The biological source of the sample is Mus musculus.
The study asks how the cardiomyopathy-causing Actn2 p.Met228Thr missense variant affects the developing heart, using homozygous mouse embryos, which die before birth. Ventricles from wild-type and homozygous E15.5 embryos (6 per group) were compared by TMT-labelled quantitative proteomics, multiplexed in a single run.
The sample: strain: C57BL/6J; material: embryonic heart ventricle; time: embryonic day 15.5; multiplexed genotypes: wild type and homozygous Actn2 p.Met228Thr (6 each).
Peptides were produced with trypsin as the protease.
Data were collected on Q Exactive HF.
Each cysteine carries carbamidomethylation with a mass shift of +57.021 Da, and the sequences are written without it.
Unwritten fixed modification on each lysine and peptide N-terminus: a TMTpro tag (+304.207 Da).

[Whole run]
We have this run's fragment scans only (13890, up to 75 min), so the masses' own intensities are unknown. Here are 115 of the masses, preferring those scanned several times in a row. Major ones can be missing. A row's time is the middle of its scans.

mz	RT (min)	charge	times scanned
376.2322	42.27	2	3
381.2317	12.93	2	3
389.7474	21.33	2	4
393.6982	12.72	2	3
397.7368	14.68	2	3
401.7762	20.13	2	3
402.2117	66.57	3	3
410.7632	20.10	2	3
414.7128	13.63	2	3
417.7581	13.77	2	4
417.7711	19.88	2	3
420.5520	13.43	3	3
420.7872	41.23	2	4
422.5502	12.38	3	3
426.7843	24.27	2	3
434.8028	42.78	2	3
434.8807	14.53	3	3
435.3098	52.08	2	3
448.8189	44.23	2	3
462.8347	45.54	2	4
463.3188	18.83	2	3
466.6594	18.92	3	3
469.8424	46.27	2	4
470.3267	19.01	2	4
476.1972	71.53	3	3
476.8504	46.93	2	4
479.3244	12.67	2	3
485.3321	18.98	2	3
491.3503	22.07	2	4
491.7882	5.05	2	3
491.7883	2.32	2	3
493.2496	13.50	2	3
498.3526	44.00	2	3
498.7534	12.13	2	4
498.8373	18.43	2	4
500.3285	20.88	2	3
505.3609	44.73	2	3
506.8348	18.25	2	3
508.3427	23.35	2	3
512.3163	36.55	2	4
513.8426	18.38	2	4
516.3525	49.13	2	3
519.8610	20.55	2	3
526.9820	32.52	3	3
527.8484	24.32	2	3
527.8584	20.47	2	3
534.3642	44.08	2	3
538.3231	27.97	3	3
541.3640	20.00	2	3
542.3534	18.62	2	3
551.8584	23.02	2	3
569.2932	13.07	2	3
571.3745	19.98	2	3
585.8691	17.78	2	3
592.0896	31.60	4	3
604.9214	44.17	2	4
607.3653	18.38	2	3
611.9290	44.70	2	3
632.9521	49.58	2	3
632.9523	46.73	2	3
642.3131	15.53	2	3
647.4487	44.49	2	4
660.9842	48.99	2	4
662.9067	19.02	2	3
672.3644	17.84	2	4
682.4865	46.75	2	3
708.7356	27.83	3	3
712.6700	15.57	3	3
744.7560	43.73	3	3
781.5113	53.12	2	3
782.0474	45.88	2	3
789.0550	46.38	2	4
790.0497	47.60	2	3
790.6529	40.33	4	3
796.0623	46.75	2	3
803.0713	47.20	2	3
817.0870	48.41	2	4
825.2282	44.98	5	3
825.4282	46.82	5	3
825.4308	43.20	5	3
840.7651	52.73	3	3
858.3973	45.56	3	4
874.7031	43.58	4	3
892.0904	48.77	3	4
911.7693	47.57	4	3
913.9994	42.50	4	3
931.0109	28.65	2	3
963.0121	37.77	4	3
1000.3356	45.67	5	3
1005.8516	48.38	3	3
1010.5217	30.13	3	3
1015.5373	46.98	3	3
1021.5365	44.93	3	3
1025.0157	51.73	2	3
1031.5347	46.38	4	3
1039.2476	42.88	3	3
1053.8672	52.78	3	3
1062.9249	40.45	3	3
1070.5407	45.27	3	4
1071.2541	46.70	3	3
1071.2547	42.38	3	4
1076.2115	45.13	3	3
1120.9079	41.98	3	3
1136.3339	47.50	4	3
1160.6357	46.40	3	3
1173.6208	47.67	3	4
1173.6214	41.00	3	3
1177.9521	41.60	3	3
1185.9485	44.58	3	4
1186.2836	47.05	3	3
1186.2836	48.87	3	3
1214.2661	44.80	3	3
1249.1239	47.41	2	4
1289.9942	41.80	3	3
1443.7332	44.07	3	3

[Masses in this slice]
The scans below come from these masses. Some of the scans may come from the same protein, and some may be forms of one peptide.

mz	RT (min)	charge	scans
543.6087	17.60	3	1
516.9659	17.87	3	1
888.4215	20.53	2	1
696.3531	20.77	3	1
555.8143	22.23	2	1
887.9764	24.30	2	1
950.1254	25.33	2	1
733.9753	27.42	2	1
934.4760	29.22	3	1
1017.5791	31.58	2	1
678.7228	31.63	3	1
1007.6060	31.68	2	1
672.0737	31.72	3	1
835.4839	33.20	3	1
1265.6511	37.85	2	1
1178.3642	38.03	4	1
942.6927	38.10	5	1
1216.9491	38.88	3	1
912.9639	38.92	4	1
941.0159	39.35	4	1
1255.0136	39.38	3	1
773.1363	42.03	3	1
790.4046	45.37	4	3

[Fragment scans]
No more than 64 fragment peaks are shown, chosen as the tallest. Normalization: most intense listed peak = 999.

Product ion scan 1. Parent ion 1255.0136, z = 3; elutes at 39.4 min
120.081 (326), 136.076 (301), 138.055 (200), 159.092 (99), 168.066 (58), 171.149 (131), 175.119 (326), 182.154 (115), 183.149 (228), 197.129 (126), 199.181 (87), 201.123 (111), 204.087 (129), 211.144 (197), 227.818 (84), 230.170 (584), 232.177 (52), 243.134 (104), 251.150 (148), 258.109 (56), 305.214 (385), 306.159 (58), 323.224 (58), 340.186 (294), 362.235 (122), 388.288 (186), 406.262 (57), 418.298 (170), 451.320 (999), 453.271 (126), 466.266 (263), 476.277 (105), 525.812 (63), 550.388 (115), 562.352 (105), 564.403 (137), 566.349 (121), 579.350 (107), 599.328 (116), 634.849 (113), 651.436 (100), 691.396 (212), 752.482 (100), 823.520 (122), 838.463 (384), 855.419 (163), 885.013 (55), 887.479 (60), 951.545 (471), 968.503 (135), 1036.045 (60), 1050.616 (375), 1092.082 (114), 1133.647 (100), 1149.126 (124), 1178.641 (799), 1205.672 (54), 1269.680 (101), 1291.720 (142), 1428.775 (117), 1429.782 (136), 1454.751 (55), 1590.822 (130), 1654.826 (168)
Possible identities:
* GISEFIVM(ox)AADAEPLEIILHLPLLCEDK isolated at M+2 [confident]
Protein: NHP2-like protein 1 (Snu13, Q9D0T1)
Peak labels: imm. F at 120.081 | int PL-CO at 183.149 | int IS at 201.123 | int PL at 211.144 | int LE at 243.134 | int LH at 251.150 | int AAD at 258.109 | cleaved tag at 305.214 | int EPL at 340.186 | b(1)+ at 362.235 | y(1)+ at 451.320 | int PLEI at 453.271 | b(3)+ at 562.352 | y(2)+ at 566.349 | b(4)+ at 691.396 | b(5)+ at 838.463 | y(4)+ at 855.419 | b(6)+ at 951.545 | y(5)+ at 968.503 | b(7)+ at 1050.616 | b(8)-CH4SO+ at 1133.647 | y(7)+ at 1178.641 | y(8)+ at 1291.720 | y(9)+ at 1428.775 | y(9)+ M+1 at 1429.782 | b(11)+ at 1454.751 | b(13)-CH4SO+ at 1590.822 | b(13)+ at 1654.826

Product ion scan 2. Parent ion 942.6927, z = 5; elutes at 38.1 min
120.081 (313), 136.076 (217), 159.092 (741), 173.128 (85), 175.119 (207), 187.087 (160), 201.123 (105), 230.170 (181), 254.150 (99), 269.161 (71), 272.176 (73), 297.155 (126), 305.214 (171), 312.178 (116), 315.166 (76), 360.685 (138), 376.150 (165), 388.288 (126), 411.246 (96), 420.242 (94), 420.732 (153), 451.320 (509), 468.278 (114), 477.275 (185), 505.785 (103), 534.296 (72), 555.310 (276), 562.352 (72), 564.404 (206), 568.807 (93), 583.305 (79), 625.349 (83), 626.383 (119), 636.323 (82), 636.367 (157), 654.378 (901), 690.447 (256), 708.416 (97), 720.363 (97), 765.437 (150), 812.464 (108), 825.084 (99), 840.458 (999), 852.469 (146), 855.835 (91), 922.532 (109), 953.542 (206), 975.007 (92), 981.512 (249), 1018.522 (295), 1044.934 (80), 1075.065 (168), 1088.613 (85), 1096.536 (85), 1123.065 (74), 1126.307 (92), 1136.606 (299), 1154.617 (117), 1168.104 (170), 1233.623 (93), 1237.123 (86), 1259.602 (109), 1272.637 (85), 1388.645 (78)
Possible identities:
* YSVWIGGSILASLSTFQQMWISKQEYDESGPSIVHR isolated at M+1 [fairly confident]
Protein: Actin, cytoplasmic 2 (Actg1, P63260) (or a close relative)
Peak labels: imm. F at 120.081 | imm. Y at 136.076 | imm. W at 159.092 | int SI-CO at 173.128 | y(1)+ at 175.119 | int SI at 201.123 | cleaved tag at 305.214 | y(2)+ at 312.178 | int IGGS at 315.166 | y(3)+ at 411.246 | b(1)+ at 468.278 | b(2)+ at 555.310 | a(3)+ at 626.383 | b(3)-H2O+ at 636.367 | b(3)+ at 654.378 | y(6)+ at 708.416 | y(7)+ at 765.437 | a(4)+ at 812.464 | b(4)+ at 840.458 | y(8)+ at 852.469 | b(5)+ at 953.542 | y(14)++ at 975.007 | y(9)+ at 981.512 | y(15)++ at 1018.522 | y(16)++ at 1075.065 | y(10)+ at 1096.536 | b(8)-H2O+ at 1136.606 | b(8)+ at 1154.617 | y(17)++ at 1168.104 | y(18)++ at 1233.623 | y(11)+ at 1259.602 | y(12)+ at 1388.645

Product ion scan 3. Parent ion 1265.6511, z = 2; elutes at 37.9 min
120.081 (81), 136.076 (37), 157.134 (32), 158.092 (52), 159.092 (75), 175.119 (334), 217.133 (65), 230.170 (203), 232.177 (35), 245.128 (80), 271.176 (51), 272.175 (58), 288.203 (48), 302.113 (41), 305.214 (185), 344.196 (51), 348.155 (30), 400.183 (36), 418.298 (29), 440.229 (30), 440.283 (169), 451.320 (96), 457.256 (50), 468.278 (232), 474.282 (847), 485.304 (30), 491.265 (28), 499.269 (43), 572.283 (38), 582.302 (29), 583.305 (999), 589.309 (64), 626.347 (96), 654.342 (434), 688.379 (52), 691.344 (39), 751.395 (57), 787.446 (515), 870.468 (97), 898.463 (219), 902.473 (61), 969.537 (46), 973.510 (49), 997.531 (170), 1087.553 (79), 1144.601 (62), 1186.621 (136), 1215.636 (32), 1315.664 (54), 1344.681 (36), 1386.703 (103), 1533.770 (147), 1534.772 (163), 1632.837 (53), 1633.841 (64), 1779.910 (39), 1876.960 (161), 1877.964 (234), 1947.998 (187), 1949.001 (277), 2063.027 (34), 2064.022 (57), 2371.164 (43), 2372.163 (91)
Possible identities:
* YDAPFVFAEVNADVVDWIR [confident]
Protein: Protein-glutamine gamma-glutamyltransferase 2 (Tgm2, P21981)
Peak labels: imm. F at 120.081 | imm. Y at 136.076 | y(1)-NH3+ at 158.092 | imm. W at 159.092 | y(1)+ at 175.119 | int PF-CO at 217.133 | int PF at 245.128 | y(2)-NH3+ at 271.176 | y(2)+ at 288.203 | int DW at 302.113 | cleaved tag at 305.214 | int PFV at 344.196 | int FAE at 348.155 | int VNAD at 400.183 | a(1)+ at 440.283 | y(3)-NH3+ at 457.256 | b(1)+ at 468.278 | y(3)+ at 474.282 | int PFVF at 491.265 | y(4)-NH3+ at 572.283 | b(2)+ at 583.305 | y(4)+ at 589.309 | a(3)+ at 626.347 | b(3)+ at 654.342 | y(5)+ at 688.379 | int PFVFAE at 691.344 | b(4)+ at 751.395 | y(6)+ at 787.446 | a(5)+ at 870.468 | b(5)+ at 898.463 | y(7)+ at 902.473 | a(6)+ at 969.537 | y(8)+ at 973.510 | b(6)+ at 997.531 | y(9)+ at 1087.553 | b(7)+ at 1144.601 | y(10)+ at 1186.621 | b(8)+ at 1215.636 | y(11)+ at 1315.664 | b(9)+ at 1344.681 | y(12)+ at 1386.703 | y(13)+ at 1533.770 | y(13)+ M+1 at 1534.772 | y(14)+ at 1632.837 | y(14)+ M+1 at 1633.841 | y(15)+ at 1779.910 | y(16)+ at 1876.960 | y(16)+ M+1 at 1877.964 | y(17)+ at 1947.998 | y(17)+ M+1 at 1949.001 | y(18)+ at 2063.027 | y(18)+ M+1 at 2064.022

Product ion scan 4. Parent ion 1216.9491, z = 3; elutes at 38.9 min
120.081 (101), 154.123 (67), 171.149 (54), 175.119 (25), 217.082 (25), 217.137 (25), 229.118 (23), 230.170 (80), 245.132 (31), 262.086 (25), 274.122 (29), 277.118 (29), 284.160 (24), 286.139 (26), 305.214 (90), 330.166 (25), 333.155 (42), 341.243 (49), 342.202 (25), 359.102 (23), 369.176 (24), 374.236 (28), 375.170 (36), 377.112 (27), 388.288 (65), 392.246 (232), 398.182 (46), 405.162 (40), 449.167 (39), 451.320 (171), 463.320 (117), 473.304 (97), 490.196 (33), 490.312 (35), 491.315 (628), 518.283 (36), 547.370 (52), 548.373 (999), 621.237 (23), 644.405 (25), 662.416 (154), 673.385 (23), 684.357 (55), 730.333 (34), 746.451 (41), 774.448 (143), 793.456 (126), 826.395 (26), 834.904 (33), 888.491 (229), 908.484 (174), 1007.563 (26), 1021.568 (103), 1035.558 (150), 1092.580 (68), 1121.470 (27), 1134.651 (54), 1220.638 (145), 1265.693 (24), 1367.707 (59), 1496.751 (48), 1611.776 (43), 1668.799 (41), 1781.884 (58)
Possible identities:
* SVPWNFGQFEDGILDTCLMLLDMNPK [confident]
Protein: Protein-glutamine gamma-glutamyltransferase 2 (Tgm2, P21981)
Peak labels: imm. F at 120.081 | int DT at 217.082 | int LM-CO at 217.137 | int LD at 229.118 | int LM at 245.132 | int TC at 262.086 | int CL at 274.122 | int FE at 277.118 | int DGI at 286.139 | cleaved tag at 305.214 | int LDT at 330.166 | int FGQ at 333.155 | int ILD at 342.202 | int DTC-H2O at 359.102 | int TCL at 375.170 | int DTC at 377.112 | b(1)+ at 392.246 | int PWN at 398.182 | int CLM at 405.162 | int FEDG at 449.167 | y(1)+ at 451.320 | a(2)+ at 463.320 | b(2)-H2O+ at 473.304 | int LDTC at 490.196 | b(2)+ at 491.315 | y(2)+ at 548.373 | y(3)-H2O+ at 644.405 | y(3)+ at 662.416 | int PWNFGQ at 730.333 | a(4)+ at 746.451 | b(4)+ at 774.448 | y(4)+ at 793.456 | b(5)+ at 888.491 | y(5)+ at 908.484 | a(6)+ at 1007.563 | y(6)+ at 1021.568 | b(6)+ at 1035.558 | b(7)+ at 1092.580 | y(7)+ at 1134.651 | b(8)+ at 1220.638 | y(8)+ at 1265.693 | b(9)+ at 1367.707 | b(10)+ at 1496.751 | b(11)+ at 1611.776 | b(12)+ at 1668.799 | b(13)+ at 1781.884

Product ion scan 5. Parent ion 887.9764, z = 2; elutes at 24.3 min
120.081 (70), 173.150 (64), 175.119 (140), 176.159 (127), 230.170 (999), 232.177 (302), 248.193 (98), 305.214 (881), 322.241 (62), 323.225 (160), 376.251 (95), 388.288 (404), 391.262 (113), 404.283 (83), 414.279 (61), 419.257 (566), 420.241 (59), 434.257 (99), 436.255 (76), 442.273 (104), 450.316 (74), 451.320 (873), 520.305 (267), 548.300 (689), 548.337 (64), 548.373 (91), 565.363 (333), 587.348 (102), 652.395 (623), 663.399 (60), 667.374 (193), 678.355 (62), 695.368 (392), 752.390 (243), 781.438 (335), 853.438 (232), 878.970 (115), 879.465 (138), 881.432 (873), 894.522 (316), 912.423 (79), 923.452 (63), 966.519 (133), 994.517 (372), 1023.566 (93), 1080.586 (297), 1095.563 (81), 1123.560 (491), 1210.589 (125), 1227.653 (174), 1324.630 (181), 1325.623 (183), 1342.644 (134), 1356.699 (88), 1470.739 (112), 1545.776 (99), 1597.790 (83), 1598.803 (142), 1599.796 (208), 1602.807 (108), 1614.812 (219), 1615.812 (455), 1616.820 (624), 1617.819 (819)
Possible identities:
* NEFGELESNK [confident]
Protein: Protein-glutamine gamma-glutamyltransferase 2 (Tgm2, P21981)
Peak labels: imm. F at 120.081 | cleaved tag at 305.214 | a(1)+ at 391.262 | b(1)+ at 419.257 | y(1)+ at 451.320 | a(2)+ at 520.305 | b(2)+ at 548.300 | y(2)-NH3+ at 548.337 | y(2)+ at 565.363 | y(3)+ at 652.395 | a(3)+ at 667.374 | b(3)+ at 695.368 | b(4)+ at 752.390 | y(4)+ at 781.438 | a(5)+ at 853.438 | p-H2O++ at 878.970 | p-NH3++ at 879.465 | b(5)+ at 881.432 | y(5)+ at 894.522 | a(6)+ at 966.519 | b(6)+ at 994.517 | y(6)+ at 1023.566 | y(7)+ at 1080.586 | a(7)+ at 1095.563 | b(7)+ at 1123.560 | b(8)+ at 1210.589 | y(8)+ at 1227.653 | b(9)+ at 1324.630 | b(9)+ M+1 at 1325.623 | y(9)+ at 1356.699

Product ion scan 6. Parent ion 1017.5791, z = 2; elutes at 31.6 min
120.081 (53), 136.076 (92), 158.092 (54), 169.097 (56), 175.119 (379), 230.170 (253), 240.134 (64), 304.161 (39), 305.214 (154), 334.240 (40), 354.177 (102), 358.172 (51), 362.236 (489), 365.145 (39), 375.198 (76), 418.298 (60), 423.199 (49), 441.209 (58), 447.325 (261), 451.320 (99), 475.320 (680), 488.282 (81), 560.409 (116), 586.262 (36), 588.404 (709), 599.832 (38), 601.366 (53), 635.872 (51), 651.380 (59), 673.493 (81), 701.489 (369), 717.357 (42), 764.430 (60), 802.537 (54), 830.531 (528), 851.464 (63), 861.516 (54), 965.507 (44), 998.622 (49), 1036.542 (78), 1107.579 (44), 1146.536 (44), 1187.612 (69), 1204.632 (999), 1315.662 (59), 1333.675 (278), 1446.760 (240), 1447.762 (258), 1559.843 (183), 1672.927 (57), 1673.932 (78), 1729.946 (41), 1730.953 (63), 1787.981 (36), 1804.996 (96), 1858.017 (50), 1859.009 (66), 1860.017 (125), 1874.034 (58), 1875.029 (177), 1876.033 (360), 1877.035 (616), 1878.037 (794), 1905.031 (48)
Possible identities:
* GLLIEPAANSYLLAER [confident]
Protein: Protein-glutamine gamma-glutamyltransferase 2 (Tgm2, P21981)
Peak labels: imm. Y at 136.076 | y(1)-NH3+ at 158.092 | int PA at 169.097 | y(1)+ at 175.119 | int PAA at 240.134 | y(2)+ at 304.161 | cleaved tag at 305.214 | a(1)+ at 334.240 | int PAAN at 354.177 | y(3)-NH3+ at 358.172 | b(1)+ at 362.236 | int NSY at 365.145 | y(3)+ at 375.198 | int PAANS at 441.209 | a(2)+ at 447.325 | b(2)+ at 475.320 | y(4)+ at 488.282 | a(3)+ at 560.409 | b(3)+ at 588.404 | y(5)+ at 601.366 | a(4)+ at 673.493 | b(4)+ at 701.489 | y(6)+ at 764.430 | a(5)+ at 802.537 | b(5)+ at 830.531 | y(7)+ at 851.464 | y(8)+ at 965.507 | b(7)+ at 998.622 | y(9)+ at 1036.542 | y(10)+ at 1107.579 | y(11)-NH3+ at 1187.612 | y(11)+ at 1204.632 | y(12)-H2O+ at 1315.662 | y(12)+ at 1333.675 | y(13)+ at 1446.760 | y(13)+ M+1 at 1447.762 | y(14)+ at 1559.843 | y(15)+ at 1672.927 | y(15)+ M+1 at 1673.932

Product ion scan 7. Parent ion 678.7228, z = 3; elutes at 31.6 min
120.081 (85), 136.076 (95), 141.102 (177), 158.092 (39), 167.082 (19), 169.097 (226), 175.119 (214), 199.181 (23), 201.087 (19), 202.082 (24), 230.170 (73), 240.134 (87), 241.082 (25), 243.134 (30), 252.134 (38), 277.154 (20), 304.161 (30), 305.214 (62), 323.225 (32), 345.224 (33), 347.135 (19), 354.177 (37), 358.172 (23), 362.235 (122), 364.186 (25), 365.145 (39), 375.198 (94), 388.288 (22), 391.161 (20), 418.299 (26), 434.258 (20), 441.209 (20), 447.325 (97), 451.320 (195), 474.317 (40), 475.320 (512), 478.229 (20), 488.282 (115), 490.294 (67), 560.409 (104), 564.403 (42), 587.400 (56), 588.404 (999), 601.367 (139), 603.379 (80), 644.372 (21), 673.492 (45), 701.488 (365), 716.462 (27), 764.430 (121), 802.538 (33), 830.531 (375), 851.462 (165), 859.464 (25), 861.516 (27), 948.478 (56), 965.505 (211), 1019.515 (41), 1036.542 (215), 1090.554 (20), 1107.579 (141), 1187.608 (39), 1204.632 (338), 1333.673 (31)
The same neutral mass as scan 6, in a different charge state and at about the same time. Shared peaks include that scan's y(5)+, y(6)+, y(7)+, y(8)+, y(9)+, y(10)+, y(11)+ and y(12)+.
Possible identities:
* GLLIEPAANSYLLAER [confident]
Protein: Protein-glutamine gamma-glutamyltransferase 2 (Tgm2, P21981)
Peak labels: imm. Y at 136.076 | int PA-CO at 141.102 | y(1)-NH3+ at 158.092 | int PA at 169.097 | y(1)+ at 175.119 | int AE at 201.087 | int NS at 202.082 | int PAA at 240.134 | int IE at 243.134 | int YL at 277.154 | y(2)+ at 304.161 | cleaved tag at 305.214 | int NSY-H2O at 347.135 | int PAAN at 354.177 | y(3)-NH3+ at 358.172 | b(1)+ at 362.235 | int SYL at 364.186 | int NSY at 365.145 | y(3)+ at 375.198 | int PAANS at 441.209 | a(2)+ at 447.325 | b(2)+ at 475.320 | int NSYL at 478.229 | y(4)+ at 488.282 | a(3)+ at 560.409 | b(3)+ at 588.404 | y(5)+ at 601.367 | a(4)+ at 673.492 | b(4)+ at 701.488 | y(6)+ at 764.430 | a(5)+ at 802.538 | b(5)+ at 830.531 | y(7)+ at 851.462 | y(8)-NH3+ at 948.478 | y(8)+ at 965.505 | y(9)-NH3+ at 1019.515 | y(9)+ at 1036.542 | y(10)-NH3+ at 1090.554 | y(10)+ at 1107.579 | y(11)-NH3+ at 1187.608 | y(11)+ at 1204.632 | y(12)+ at 1333.673

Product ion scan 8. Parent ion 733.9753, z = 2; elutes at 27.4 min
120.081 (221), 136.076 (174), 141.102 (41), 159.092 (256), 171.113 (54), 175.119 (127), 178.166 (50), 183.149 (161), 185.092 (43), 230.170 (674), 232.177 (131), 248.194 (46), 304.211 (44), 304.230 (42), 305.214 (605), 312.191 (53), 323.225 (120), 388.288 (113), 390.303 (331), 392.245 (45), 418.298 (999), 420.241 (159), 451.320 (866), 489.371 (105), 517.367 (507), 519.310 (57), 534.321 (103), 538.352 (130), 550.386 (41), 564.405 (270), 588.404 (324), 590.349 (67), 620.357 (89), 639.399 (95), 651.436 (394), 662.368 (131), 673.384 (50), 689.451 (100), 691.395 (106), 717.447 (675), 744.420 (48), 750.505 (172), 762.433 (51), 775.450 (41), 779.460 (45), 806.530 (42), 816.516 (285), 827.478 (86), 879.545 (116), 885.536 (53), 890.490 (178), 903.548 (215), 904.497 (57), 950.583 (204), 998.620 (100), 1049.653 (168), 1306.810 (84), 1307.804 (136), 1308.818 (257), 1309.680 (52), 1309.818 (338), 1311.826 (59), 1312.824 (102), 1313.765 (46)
Possible identities:
* LVAEVSLK [confident]
Protein: Protein-glutamine gamma-glutamyltransferase 2 (Tgm2, P21981)
Peak labels: int VA at 171.113 | cleaved tag at 305.214 | a(1)+ at 390.303 | b(1)+ at 418.298 | y(1)+ at 451.320 | a(2)+ at 489.371 | b(2)+ at 517.367 | y(2)+ at 564.405 | b(3)+ at 588.404 | y(3)+ at 651.436 | a(4)+ at 689.451 | b(4)+ at 717.447 | y(4)+ at 750.505 | b(5)+ at 816.516 | y(5)+ at 879.545 | b(6)-H2O+ at 885.536 | b(6)+ at 903.548 | y(6)+ at 950.583 | b(7)-H2O+ at 998.620 | y(7)+ at 1049.653

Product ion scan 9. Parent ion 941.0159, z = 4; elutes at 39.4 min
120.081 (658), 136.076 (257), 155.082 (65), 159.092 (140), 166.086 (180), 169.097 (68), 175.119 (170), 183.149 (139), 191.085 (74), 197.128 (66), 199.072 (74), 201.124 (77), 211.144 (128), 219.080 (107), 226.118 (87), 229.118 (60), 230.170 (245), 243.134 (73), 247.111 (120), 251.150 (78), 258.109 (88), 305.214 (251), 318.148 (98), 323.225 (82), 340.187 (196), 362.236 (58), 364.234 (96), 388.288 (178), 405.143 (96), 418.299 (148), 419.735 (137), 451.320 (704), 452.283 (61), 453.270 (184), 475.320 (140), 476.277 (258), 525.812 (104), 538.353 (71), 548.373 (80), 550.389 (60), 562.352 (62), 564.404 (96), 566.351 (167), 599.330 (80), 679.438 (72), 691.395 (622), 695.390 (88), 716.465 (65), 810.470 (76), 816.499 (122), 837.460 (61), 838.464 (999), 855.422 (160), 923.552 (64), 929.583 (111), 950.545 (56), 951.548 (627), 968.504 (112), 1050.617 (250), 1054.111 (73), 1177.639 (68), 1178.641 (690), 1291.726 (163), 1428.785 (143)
Possible identities:
* GISEFIVM(ox)AADAEPLEIILHLPLLCEDK [confident]
Protein: NHP2-like protein 1 (Snu13, Q9D0T1)
Peak labels: imm. F at 120.081 | int PL-CO at 183.149 | int M(ox)A-CO at 191.085 | int IS at 201.124 | int PL at 211.144 | int M(ox)A at 219.080 | int LE at 243.134 | int VM(ox) at 247.111 | int LH at 251.150 | int AAD at 258.109 | cleaved tag at 305.214 | int VM(ox)A at 318.148 | int EPL at 340.187 | b(1)+ at 362.236 | int ILH at 364.234 | int M(ox)AAD at 405.143 | y(1)+ at 451.320 | int PLEI at 453.270 | b(2)+ at 475.320 | b(3)+ at 562.352 | y(2)+ at 566.351 | int PLEIIL at 679.438 | b(4)+ at 691.395 | y(3)+ at 695.390 | a(5)+ at 810.470 | b(5)+ at 838.464 | y(4)+ at 855.422 | a(6)+ at 923.552 | b(6)+ at 951.548 | y(5)+ at 968.504 | b(7)+ at 1050.617 | y(15)++ at 1054.111 | y(7)+ at 1178.641 | y(8)+ at 1291.726 | y(9)+ at 1428.785

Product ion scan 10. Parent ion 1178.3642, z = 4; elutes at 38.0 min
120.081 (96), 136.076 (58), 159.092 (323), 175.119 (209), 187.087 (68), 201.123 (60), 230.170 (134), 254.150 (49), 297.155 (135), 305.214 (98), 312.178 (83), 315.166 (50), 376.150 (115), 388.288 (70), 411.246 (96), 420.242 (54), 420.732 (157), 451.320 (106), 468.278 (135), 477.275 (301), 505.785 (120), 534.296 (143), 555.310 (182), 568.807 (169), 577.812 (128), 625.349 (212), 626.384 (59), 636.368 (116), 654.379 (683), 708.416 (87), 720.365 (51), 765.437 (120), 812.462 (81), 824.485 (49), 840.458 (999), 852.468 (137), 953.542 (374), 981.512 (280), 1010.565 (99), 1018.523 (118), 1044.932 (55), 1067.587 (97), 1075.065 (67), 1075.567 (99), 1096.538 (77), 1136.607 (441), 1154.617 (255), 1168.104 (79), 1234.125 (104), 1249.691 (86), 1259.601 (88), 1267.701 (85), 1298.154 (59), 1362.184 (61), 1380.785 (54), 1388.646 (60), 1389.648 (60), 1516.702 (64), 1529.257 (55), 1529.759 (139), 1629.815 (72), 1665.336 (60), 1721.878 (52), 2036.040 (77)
Possible identities:
* YSVWIGGSILASLSTFQQMWISKQEYDESGPSIVHR isolated at M+2 [tentative]
* YSVWIGGSILASLSTFQQ(deam)MWISKQEYDESGPSIVHR isolated at M+1 [doubtful]
* YSVWIGGSILASLSTFQ(deam)QMWISKQEYDESGPSIVHR isolated at M+1 [doubtful]
A deamidated peptide is hard to tell from a heavier isotope of the unmodified one.
Protein: Actin, cytoplasmic 2 (Actg1, P63260) (or a close relative)
Peak labels for the leading candidate: imm. F at 120.081 | imm. Y at 136.076 | imm. W at 159.092 | y(1)+ at 175.119 | int SI at 201.123 | cleaved tag at 305.214 | y(2)+ at 312.178 | int IGGS at 315.166 | y(3)+ at 411.246 | b(1)+ at 468.278 | b(2)+ at 555.310 | a(3)+ at 626.384 | b(3)-H2O+ at 636.368 | b(3)+ at 654.379 | y(6)+ at 708.416 | y(7)+ at 765.437 | a(4)+ at 812.462 | b(4)+ at 840.458 | y(8)+ at 852.468 | b(5)+ at 953.542 | y(9)+ at 981.512 | b(6)+ at 1010.565 | y(15)++ at 1018.523 | b(7)+ at 1067.587 | y(16)++ at 1075.065 | y(16)++ M+1 at 1075.567 | y(10)+ at 1096.538 | b(8)-H2O+ at 1136.607 | b(8)+ at 1154.617 | y(17)++ at 1168.104 | b(9)-H2O+ at 1249.691 | y(11)+ at 1259.601 | b(9)+ at 1267.701 | b(10)+ at 1380.785 | y(12)+ at 1388.646 | y(12)+ M+1 at 1389.648 | y(13)+ at 1516.702 | y(23)++ at 1529.257 | y(23)++ M+1 at 1529.759 | y(15)+ at 2036.040

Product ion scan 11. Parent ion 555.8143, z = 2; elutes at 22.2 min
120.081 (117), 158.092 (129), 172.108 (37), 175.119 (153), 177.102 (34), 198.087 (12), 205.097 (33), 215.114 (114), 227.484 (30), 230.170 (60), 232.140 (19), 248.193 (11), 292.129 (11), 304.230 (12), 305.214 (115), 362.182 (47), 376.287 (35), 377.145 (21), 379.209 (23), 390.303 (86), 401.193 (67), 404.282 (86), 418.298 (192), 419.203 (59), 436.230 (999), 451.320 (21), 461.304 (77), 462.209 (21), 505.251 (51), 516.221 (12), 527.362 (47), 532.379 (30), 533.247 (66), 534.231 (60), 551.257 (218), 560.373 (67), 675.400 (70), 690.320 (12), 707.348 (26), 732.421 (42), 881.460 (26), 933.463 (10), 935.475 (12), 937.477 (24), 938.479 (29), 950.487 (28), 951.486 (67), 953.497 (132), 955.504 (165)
Possible identities:
* VEAANFR [doubtful]
Protein: Glutathione hydrolase 7 (Ggt7, Q99JP7), if the peptide is right
Peak labels: imm. F at 120.081 | y(1)-NH3+ at 158.092 | y(1)+ at 175.119 | cleaved tag at 305.214 | a(1)+ at 376.287 | b(1)+ at 404.282 | y(3)-NH3+ at 419.203 | y(3)+ at 436.230 | b(4)+ at 675.400 | y(6)-NH3+ at 690.320 | y(6)+ at 707.348

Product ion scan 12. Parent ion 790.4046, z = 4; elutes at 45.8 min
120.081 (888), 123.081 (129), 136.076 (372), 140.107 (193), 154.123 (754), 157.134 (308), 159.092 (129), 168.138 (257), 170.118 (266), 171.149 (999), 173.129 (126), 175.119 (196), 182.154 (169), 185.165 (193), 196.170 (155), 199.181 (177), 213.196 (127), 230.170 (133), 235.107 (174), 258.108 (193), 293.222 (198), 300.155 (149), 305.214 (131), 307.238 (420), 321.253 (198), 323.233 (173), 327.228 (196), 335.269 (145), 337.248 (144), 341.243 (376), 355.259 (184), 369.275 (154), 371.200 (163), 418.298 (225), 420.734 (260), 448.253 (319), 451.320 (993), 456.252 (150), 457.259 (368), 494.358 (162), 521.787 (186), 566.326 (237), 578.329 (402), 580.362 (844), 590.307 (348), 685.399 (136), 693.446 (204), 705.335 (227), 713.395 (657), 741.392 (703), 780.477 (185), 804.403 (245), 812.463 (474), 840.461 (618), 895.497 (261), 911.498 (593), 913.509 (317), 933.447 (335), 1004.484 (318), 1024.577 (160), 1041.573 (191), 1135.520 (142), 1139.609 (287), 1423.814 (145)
Possible identities:
* LCYVALDFEQEMATAASSSSLEK [confident]
Protein: Actin, cytoplasmic 2 (Actg1, P63260) (or a close relative)
Peak labels: imm. F at 120.081 | imm. Y at 136.076 | int ALD at 300.155 | cleaved tag at 305.214 | b(1)+ at 418.298 | y(1)+ at 451.320 | b(2)+ at 578.329 | y(2)+ at 580.362 | y(3)+ at 693.446 | a(3)+ at 713.395 | b(3)+ at 741.392 | y(4)+ at 780.477 | a(4)+ at 812.463 | b(4)+ at 840.461 | b(5)+ at 911.498 | b(6)+ at 1024.577 | y(7)+ at 1041.573 | b(7)+ at 1139.609

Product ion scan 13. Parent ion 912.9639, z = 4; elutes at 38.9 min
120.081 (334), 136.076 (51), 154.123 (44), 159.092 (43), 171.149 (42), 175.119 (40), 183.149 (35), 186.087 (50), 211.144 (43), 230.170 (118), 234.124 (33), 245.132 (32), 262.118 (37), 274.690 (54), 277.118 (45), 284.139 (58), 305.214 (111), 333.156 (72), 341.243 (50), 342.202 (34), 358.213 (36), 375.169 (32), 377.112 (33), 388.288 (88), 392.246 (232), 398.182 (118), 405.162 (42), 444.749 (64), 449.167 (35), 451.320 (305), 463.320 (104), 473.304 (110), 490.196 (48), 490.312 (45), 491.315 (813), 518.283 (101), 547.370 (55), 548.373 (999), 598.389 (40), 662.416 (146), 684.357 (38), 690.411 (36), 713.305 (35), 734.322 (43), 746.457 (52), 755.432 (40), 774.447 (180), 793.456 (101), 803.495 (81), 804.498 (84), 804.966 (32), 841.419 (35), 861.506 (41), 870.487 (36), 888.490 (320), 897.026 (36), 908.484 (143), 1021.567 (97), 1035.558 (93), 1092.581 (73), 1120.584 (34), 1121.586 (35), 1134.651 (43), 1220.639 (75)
Same neutral mass as scan 4, in a different charge state and at about the same time. Recurring here: scan 4's b(8)+, y(1)+, y(2)+, y(3)+, y(4)+, y(5)+, y(6)+ and y(7)+.
Possible identities:
* SVPWNFGQFEDGILDTCLMLLDMNPK [confident]
Protein: Protein-glutamine gamma-glutamyltransferase 2 (Tgm2, P21981)
Peak labels: imm. F at 120.081 | imm. W at 159.092 | int GQ at 186.087 | int NF-CO at 234.124 | int LM at 245.132 | int NF at 262.118 | y(2)++ at 274.690 | int FE at 277.118 | int PW at 284.139 | cleaved tag at 305.214 | int FGQ at 333.156 | int ILD at 342.202 | int TCL at 375.169 | int DTC at 377.112 | b(1)+ at 392.246 | int PWN at 398.182 | int CLM at 405.162 | int FEDG at 449.167 | y(1)+ at 451.320 | a(2)+ at 463.320 | b(2)-H2O+ at 473.304 | int LDTC at 490.196 | b(2)+ at 491.315 | y(2)+ at 548.373 | y(3)+ at 662.416 | a(4)+ at 746.457 | b(4)+ at 774.447 | y(4)+ at 793.456 | b(5)-H2O+ at 870.487 | b(5)+ at 888.490 | y(5)+ at 908.484 | y(6)+ at 1021.567 | b(6)+ at 1035.558 | b(7)+ at 1092.581 | y(7)+ at 1134.651 | b(8)+ at 1220.639

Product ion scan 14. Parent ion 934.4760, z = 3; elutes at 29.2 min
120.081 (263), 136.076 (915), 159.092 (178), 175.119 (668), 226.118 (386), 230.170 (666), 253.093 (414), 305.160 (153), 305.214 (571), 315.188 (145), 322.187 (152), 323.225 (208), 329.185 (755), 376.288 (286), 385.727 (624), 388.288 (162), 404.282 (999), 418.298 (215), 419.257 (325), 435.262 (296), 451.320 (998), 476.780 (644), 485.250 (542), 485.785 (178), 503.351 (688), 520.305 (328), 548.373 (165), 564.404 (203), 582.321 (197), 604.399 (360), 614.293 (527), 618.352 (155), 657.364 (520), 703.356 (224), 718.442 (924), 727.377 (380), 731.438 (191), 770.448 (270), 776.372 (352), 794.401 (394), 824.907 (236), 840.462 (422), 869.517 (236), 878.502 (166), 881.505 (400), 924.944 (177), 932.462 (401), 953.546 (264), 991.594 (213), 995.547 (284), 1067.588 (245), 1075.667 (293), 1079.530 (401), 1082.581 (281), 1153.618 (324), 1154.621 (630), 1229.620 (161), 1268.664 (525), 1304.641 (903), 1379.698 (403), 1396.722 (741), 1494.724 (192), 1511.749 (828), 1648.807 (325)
Possible identities:
* VVTNYNSAHDQNSNLLIEYFR [confident]
Protein: Protein-glutamine gamma-glutamyltransferase 2 (Tgm2, P21981)
Peak labels: imm. F at 120.081 | imm. Y at 136.076 | y(1)+ at 175.119 | int HD at 253.093 | y(2)-NH3+ at 305.160 | cleaved tag at 305.214 | y(2)+ at 322.187 | a(1)+ at 376.288 | b(1)+ at 404.282 | y(3)+ at 485.250 | b(2)+ at 503.351 | b(3)+ at 604.399 | y(4)+ at 614.293 | b(10)++ at 703.356 | b(4)+ at 718.442 | y(5)+ at 727.377 | y(13)++ at 824.907 | y(6)+ at 840.462 | b(5)+ at 881.505 | b(14)++ at 924.944 | y(7)+ at 953.546 | b(6)+ at 995.547 | y(8)+ at 1067.588 | b(7)+ at 1082.581 | b(8)+ at 1153.618 | y(9)+ at 1154.621 | y(10)+ at 1268.664 | y(11)-NH3+ at 1379.698 | y(11)+ at 1396.722 | y(12)-NH3+ at 1494.724 | y(12)+ at 1511.749 | y(13)+ at 1648.807

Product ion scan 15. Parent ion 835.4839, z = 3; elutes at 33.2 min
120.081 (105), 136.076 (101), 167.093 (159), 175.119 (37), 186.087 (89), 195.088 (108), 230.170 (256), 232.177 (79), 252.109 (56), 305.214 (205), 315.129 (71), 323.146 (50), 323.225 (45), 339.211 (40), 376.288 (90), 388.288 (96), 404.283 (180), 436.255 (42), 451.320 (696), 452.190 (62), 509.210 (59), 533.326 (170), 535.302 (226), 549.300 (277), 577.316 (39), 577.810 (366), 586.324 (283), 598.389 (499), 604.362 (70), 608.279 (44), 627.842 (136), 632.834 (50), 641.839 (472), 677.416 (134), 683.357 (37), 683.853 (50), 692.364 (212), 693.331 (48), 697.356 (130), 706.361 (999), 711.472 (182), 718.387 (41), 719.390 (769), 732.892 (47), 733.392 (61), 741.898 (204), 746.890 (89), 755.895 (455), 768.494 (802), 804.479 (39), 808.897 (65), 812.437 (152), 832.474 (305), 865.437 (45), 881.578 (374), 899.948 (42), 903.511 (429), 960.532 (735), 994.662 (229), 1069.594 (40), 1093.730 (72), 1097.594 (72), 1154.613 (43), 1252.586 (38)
Possible identities:
* VEADLAGHGQEVLIGLFK [confident]
Protein: Myoglobin (Mb, P04247)
Peak labels: imm. F at 120.081 | int GH-CO at 167.093 | int GQ at 186.087 | int GH at 195.088 | int GHG at 252.109 | cleaved tag at 305.214 | int GQE at 315.129 | int HGQ at 323.146 | a(1)+ at 376.288 | b(1)+ at 404.283 | y(1)+ at 451.320 | int HGQE at 452.190 | b(2)+ at 533.326 | b(8)++ at 549.300 | b(9)++ at 577.810 | y(2)+ at 598.389 | b(3)+ at 604.362 | b(10)-H2O++ at 632.834 | b(10)++ at 641.839 | b(11)-H2O++ at 697.356 | b(11)++ at 706.361 | y(3)+ at 711.472 | b(4)+ at 719.390 | b(12)-H2O++ at 746.890 | b(12)++ at 755.895 | y(4)+ at 768.494 | a(5)+ at 804.479 | b(13)++ at 812.437 | b(5)+ at 832.474 | y(5)+ at 881.578 | b(6)+ at 903.511 | b(7)+ at 960.532 | y(6)+ at 994.662 | a(8)+ at 1069.594 | y(7)+ at 1093.730 | b(8)+ at 1097.594 | b(9)+ at 1154.613

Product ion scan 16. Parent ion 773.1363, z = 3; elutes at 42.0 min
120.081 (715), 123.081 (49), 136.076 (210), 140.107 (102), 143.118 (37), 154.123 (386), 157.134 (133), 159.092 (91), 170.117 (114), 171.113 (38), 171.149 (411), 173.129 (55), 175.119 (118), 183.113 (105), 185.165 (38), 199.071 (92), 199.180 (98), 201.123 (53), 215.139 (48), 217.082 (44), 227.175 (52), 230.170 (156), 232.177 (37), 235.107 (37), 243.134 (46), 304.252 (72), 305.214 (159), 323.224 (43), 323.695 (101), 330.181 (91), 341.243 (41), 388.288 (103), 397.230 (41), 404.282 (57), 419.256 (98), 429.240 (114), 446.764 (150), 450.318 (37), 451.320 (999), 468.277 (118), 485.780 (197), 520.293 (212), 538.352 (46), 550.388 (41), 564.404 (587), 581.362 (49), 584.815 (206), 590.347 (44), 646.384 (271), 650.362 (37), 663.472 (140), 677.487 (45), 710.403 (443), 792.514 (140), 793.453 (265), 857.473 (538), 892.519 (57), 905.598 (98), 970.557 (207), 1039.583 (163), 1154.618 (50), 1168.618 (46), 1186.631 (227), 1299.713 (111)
Possible identities:
* YLEFISEIIIEVLK [confident]
Protein: Myoglobin (Mb, P04247)
Peak labels: imm. F at 120.081 | imm. Y at 136.076 | int IS-CO at 173.129 | int IS-H2O at 183.113 | int SE-H2O at 199.071 | int II-CO at 199.180 | int IS at 201.123 | int LE-CO at 215.139 | int SE at 217.082 | int II at 227.175 | int LE at 243.134 | cleaved tag at 305.214 | y(1)+ at 451.320 | b(1)+ at 468.277 | y(2)+ at 564.404 | b(2)+ at 581.362 | y(3)+ at 663.472 | b(3)+ at 710.403 | y(4)+ at 792.514 | b(4)+ at 857.473 | y(5)+ at 905.598 | b(5)+ at 970.557 | b(6)-H2O+ at 1039.583 | b(7)-H2O+ at 1168.618 | b(7)+ at 1186.631 | b(8)+ at 1299.713

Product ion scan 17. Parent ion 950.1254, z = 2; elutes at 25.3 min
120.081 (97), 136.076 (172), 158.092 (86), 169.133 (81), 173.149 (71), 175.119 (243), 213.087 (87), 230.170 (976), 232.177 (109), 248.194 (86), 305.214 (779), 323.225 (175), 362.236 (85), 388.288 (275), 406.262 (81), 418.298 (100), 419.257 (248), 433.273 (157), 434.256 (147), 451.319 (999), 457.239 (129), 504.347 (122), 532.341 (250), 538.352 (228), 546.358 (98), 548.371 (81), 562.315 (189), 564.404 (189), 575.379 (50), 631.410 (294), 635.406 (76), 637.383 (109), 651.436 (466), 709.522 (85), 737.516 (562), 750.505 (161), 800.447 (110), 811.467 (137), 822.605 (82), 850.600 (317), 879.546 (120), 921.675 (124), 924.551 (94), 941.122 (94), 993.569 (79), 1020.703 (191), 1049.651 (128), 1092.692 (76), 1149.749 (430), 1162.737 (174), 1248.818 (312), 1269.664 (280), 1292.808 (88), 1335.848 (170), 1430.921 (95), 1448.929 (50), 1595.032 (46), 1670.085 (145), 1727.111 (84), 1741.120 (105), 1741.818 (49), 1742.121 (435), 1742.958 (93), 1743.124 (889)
Relative to scan 8, this peptide measures about 432.30 Da heavier. Recurring here: that scan's y(1)+, y(2)+, y(3)+, y(4)+, y(5)+ and y(7)+. Moved by the same mass: that scan's b(1)+ to 850.600 (b(2)+ here), b(3)+ to 1020.703 (b(4)+ here), b(4)+ to 1149.749 (b(5)+ here), b(5)+ to 1248.818 (b(6)+ here), b(6)+ to 1335.848 (b(7)+ here).
Possible identities:
* KLVAEVSLK [confident]
Protein: Protein-glutamine gamma-glutamyltransferase 2 (Tgm2, P21981)
Peak labels: cleaved tag at 305.214 | y(1)+ at 451.319 | y(2)+ at 564.404 | b(5)++ at 575.379 | y(3)+ at 651.436 | a(1)+ at 709.522 | b(1)+ at 737.516 | y(4)+ at 750.505 | a(2)+ at 822.605 | b(2)+ at 850.600 | y(5)+ at 879.546 | a(3)+ at 921.675 | p-H2O++ at 941.122 | b(4)+ at 1020.703 | y(7)+ at 1049.651 | b(5)+ at 1149.749 | y(8)+ at 1162.737 | b(6)+ at 1248.818 | b(7)+ at 1335.848 | b(8)-H2O+ at 1430.921 | b(8)+ at 1448.929

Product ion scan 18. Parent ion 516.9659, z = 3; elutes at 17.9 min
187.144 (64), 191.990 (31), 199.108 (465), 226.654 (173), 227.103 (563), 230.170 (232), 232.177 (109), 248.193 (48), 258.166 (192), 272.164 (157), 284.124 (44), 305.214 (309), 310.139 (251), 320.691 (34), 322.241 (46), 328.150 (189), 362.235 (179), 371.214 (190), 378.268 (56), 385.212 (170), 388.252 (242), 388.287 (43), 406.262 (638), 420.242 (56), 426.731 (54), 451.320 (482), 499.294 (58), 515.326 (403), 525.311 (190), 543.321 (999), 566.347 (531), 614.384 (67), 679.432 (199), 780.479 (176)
Possible identities:
* THPETLDK [confident]
Protein: Myoglobin (Mb, P04247)
Peak labels: int PE-CO at 199.108 | int PE at 227.103 | b(2)++ at 272.164 | cleaved tag at 305.214 | int PET-H2O at 310.139 | b(3)++ at 320.691 | int PET at 328.150 | a(1)+ at 378.268 | b(4)++ at 385.212 | b(1)+ at 406.262 | b(5)-H2O++ at 426.731 | y(1)+ at 451.320 | a(2)+ at 515.326 | b(2)-H2O+ at 525.311 | b(2)+ at 543.321 | y(2)+ at 566.347 | y(3)+ at 679.432 | y(4)+ at 780.479

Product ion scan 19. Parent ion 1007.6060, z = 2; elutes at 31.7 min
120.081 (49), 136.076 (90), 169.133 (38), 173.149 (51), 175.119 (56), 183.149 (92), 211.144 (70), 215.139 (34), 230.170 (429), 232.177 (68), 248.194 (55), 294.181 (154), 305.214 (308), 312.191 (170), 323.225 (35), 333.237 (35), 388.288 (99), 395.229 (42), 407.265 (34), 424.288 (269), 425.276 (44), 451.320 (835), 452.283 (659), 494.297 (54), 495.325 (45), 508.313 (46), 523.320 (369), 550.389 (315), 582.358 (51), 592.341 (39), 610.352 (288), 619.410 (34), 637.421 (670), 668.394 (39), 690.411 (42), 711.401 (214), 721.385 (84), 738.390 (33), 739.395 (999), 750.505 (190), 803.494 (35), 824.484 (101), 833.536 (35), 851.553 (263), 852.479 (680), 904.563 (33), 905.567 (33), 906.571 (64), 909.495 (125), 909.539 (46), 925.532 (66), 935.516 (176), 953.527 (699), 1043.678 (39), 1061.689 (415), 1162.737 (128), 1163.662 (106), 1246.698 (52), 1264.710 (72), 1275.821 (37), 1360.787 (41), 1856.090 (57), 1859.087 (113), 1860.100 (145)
Possible identities:
* FASEITPITISVK [confident]
Protein: Acetyl-CoA acetyltransferase, mitochondrial (Acat1, Q8QZT1)
Peak labels: imm. F at 120.081 | int PI-CO at 183.149 | int PI at 211.144 | int IT at 215.139 | int ITP-H2O at 294.181 | cleaved tag at 305.214 | int ITP at 312.191 | a(1)+ at 424.288 | int ITPI at 425.276 | y(1)+ at 451.320 | b(1)+ at 452.283 | a(2)+ at 495.325 | b(2)+ at 523.320 | y(2)+ at 550.389 | a(3)+ at 582.358 | b(3)-H2O+ at 592.341 | b(3)+ at 610.352 | y(3)-H2O+ at 619.410 | y(3)+ at 637.421 | a(4)+ at 711.401 | b(4)-H2O+ at 721.385 | b(4)+ at 739.395 | y(4)+ at 750.505 | a(5)+ at 824.484 | y(5)-H2O+ at 833.536 | y(5)+ at 851.553 | b(5)+ at 852.479 | a(6)+ at 925.532 | b(6)-H2O+ at 935.516 | b(6)+ at 953.527 | y(7)-H2O+ at 1043.678 | y(7)+ at 1061.689 | y(8)+ at 1162.737 | b(8)+ at 1163.662 | b(9)-H2O+ at 1246.698 | b(9)+ at 1264.710 | y(9)+ at 1275.821

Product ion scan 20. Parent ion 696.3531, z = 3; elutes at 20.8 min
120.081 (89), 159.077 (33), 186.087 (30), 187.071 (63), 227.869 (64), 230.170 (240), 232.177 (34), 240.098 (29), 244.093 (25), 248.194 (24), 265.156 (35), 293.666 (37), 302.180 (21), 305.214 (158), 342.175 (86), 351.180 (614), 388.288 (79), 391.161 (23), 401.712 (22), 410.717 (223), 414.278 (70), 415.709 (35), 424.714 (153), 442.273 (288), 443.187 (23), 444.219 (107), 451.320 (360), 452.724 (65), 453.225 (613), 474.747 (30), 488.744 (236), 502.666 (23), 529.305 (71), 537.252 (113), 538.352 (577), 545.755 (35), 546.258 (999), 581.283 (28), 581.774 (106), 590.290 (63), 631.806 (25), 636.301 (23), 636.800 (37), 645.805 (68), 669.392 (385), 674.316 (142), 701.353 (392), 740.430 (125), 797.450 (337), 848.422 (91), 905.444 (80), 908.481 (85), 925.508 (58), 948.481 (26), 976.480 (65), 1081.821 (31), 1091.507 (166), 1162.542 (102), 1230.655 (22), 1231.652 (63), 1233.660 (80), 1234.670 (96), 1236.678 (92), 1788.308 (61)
Possible identities:
* HSGDFGADAQGAMSK [confident]
Protein: Myoglobin (Mb, P04247)
Peak labels: imm. F at 120.081 | int AD-CO at 159.077 | int QG at 186.087 | int AD at 187.071 | int GAD at 244.093 | b(2)++ at 265.156 | b(3)++ at 293.666 | cleaved tag at 305.214 | b(4)-H2O++ at 342.175 | b(4)++ at 351.180 | int DFGA at 391.161 | a(1)+ at 414.278 | b(5)-H2O++ at 415.709 | b(5)++ at 424.714 | b(1)+ at 442.273 | b(6)-H2O++ at 444.219 | y(1)+ at 451.320 | b(6)++ at 453.225 | b(7)++ at 488.744 | b(2)+ at 529.305 | b(8)-H2O++ at 537.252 | y(2)+ at 538.352 | b(8)++ at 546.258 | b(9)++ at 581.774 | b(10)-H2O++ at 636.800 | b(10)++ at 645.805 | y(3)+ at 669.392 | b(11)++ at 674.316 | b(4)+ at 701.353 | y(4)+ at 740.430 | y(5)+ at 797.450 | b(5)+ at 848.422 | b(6)+ at 905.444 | y(6)-NH3+ at 908.481 | y(6)+ at 925.508 | a(7)+ at 948.481 | b(7)+ at 976.480 | b(8)+ at 1091.507 | b(9)+ at 1162.542

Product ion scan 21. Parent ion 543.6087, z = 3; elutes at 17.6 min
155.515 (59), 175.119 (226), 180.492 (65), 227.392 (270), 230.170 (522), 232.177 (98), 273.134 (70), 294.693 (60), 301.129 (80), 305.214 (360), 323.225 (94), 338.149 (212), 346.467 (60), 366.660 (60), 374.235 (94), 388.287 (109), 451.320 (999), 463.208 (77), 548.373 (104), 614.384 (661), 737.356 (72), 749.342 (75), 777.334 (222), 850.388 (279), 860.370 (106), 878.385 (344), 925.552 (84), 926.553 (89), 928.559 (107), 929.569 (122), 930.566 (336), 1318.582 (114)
Possible identities: unidentified

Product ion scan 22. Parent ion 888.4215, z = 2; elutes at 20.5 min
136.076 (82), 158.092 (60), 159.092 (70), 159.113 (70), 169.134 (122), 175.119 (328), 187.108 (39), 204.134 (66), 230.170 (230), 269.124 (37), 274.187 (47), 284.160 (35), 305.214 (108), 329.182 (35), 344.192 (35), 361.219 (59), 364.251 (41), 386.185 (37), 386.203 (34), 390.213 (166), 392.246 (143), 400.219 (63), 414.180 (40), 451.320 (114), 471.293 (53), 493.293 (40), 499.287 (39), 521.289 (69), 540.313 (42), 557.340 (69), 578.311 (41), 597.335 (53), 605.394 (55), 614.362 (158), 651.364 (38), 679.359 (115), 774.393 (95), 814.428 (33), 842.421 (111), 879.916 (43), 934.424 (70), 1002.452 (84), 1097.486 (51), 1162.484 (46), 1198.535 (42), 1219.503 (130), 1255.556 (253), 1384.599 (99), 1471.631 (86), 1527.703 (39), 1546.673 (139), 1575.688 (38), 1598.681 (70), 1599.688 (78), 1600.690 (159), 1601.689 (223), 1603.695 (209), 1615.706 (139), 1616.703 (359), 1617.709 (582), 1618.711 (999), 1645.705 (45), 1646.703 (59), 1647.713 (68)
Possible identities:
* SEGTYCCGPVSVR [confident]
Protein: Protein-glutamine gamma-glutamyltransferase 2 (Tgm2, P21981)
Peak labels: imm. Y at 136.076 | y(1)-NH3+ at 158.092 | y(1)+ at 175.119 | y(2)+ at 274.187 | int PVS at 284.160 | cleaved tag at 305.214 | y(3)-NH3+ at 344.192 | y(3)+ at 361.219 | a(1)+ at 364.251 | b(1)+ at 392.246 | int CGPV at 414.180 | a(2)+ at 493.293 | b(2)+ at 521.289 | y(5)-NH3+ at 540.313 | y(5)+ at 557.340 | b(3)+ at 578.311 | y(6)-NH3+ at 597.335 | y(6)+ at 614.362 | a(4)+ at 651.364 | b(4)+ at 679.359 | y(7)+ at 774.393 | a(5)+ at 814.428 | b(5)+ at 842.421 | p-NH3++ at 879.916 | y(8)+ at 934.424 | b(6)+ at 1002.452 | y(9)+ at 1097.486 | b(7)+ at 1162.484 | y(10)+ at 1198.535 | b(8)+ at 1219.503 | y(11)+ at 1255.556 | y(12)+ at 1384.599

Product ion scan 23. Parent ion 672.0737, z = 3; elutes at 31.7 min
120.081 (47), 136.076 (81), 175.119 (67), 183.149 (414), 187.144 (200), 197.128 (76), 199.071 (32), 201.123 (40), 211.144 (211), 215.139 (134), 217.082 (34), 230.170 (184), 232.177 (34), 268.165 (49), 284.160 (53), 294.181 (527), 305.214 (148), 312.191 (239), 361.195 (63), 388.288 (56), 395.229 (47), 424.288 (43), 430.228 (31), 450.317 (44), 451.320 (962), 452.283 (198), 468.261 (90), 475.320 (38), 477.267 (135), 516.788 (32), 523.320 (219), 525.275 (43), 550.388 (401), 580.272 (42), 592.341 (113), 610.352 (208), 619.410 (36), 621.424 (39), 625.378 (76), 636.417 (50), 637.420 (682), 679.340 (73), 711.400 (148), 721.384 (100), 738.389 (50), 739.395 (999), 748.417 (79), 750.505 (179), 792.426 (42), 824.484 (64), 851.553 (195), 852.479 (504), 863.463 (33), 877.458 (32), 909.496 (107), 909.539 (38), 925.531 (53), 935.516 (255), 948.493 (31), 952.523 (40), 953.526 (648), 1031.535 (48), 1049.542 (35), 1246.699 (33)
Same neutral mass as scan 19, in a different charge state and at about the same time. The peaks in common include scan 19's b(4)+, b(5)+, b(6)+, y(1)+, y(2)+, y(3)+, y(4)+ and y(5)+.
Possible identities:
* FASEITPITISVK [confident]
Protein: Acetyl-CoA acetyltransferase, mitochondrial (Acat1, Q8QZT1)
Peak labels: imm. F at 120.081 | int PI-CO at 183.149 | int IT-CO at 187.144 | int IT-H2O at 197.128 | int SE-H2O at 199.071 | int IS at 201.123 | int PI at 211.144 | int IT at 215.139 | int SE at 217.082 | int ITP-H2O at 294.181 | cleaved tag at 305.214 | int ITP at 312.191 | a(1)+ at 424.288 | y(1)+ at 451.320 | b(1)+ at 452.283 | b(2)+ at 523.320 | y(2)+ at 550.388 | b(3)-H2O+ at 592.341 | b(3)+ at 610.352 | y(3)-H2O+ at 619.410 | y(3)+ at 637.420 | a(4)+ at 711.400 | b(4)-H2O+ at 721.384 | b(4)+ at 739.395 | y(4)+ at 750.505 | a(5)+ at 824.484 | y(5)+ at 851.553 | b(5)+ at 852.479 | a(6)+ at 925.531 | b(6)-H2O+ at 935.516 | b(6)+ at 953.526 | b(9)-H2O+ at 1246.699
Probable second peptide in the scan: GIGTDEATIIDIVTHR, 3+, precursor 672.37. Ions: y(1)+ at 175.119 | b(2)+ at 475.320 | y(5)+ at 625.378 | b(5)+ at 748.417 | b(6)+ at 877.458 | b(7)+ at 948.493 | b(8)+ at 1049.542

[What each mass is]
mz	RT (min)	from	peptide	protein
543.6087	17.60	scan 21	no label	-
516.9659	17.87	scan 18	THPETLDK	Mb
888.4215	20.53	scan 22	SEGTYCCGPVSVR	Tgm2
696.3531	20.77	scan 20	HSGDFGADAQGAMSK	Mb
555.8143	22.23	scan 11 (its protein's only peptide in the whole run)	VEAANFR (only a guess)	Ggt7, if the peptide is right (rests on one peptide)
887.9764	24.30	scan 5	NEFGELESNK	Tgm2
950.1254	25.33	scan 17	KLVAEVSLK	Tgm2
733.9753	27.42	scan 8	LVAEVSLK	Tgm2
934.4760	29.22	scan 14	VVTNYNSAHDQNSNLLIEYFR	Tgm2
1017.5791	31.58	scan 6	GLLIEPAANSYLLAER	Tgm2
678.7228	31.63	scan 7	GLLIEPAANSYLLAER	Tgm2
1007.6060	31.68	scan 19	FASEITPITISVK	Acat1
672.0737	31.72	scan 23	FASEITPITISVK	Acat1
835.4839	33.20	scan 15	VEADLAGHGQEVLIGLFK	Mb
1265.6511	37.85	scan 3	YDAPFVFAEVNADVVDWIR	Tgm2
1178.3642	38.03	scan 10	YSVWIGGSILASLSTFQQMWISKQEYDESGPSIVHR isolated at M+2 (uncertain)	Actg1 (or a close relative)
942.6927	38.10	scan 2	YSVWIGGSILASLSTFQQMWISKQEYDESGPSIVHR isolated at M+1	Actg1 (or a close relative)
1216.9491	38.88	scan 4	SVPWNFGQFEDGILDTCLMLLDMNPK	Tgm2
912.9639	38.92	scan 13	SVPWNFGQFEDGILDTCLMLLDMNPK	Tgm2
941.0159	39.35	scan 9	GISEFIVM(ox)AADAEPLEIILHLPLLCEDK	Snu13
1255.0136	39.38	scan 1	GISEFIVM(ox)AADAEPLEIILHLPLLCEDK isolated at M+2	Snu13
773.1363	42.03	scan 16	YLEFISEIIIEVLK	Mb
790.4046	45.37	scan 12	LCYVALDFEQEMATAASSSSLEK	Actg1 (or a close relative)

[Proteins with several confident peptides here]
- Scans 2, 10 and 12: 2 peptides of Actin, cytoplasmic 2 (Actg1, P63260). These scans cover residues 216-238 and 337-372 of its 375 residues. Each could also come from a close relative.
- Scans 3, 4, 5, 6, 7, 8, 13, 14, 17 and 22: 8 peptides of Protein-glutamine gamma-glutamyltransferase 2 (Tgm2, P21981). These scans cover residues 177-202, 297-327, 365-377, 388-406, 564-579 and 601-609 of its 686 residues.
- Scans 15, 16, 18 and 20: 4 peptides of Myoglobin (Mb, P04247). These scans cover residues 18-43, 104-117 and 120-134 of its 154 residues.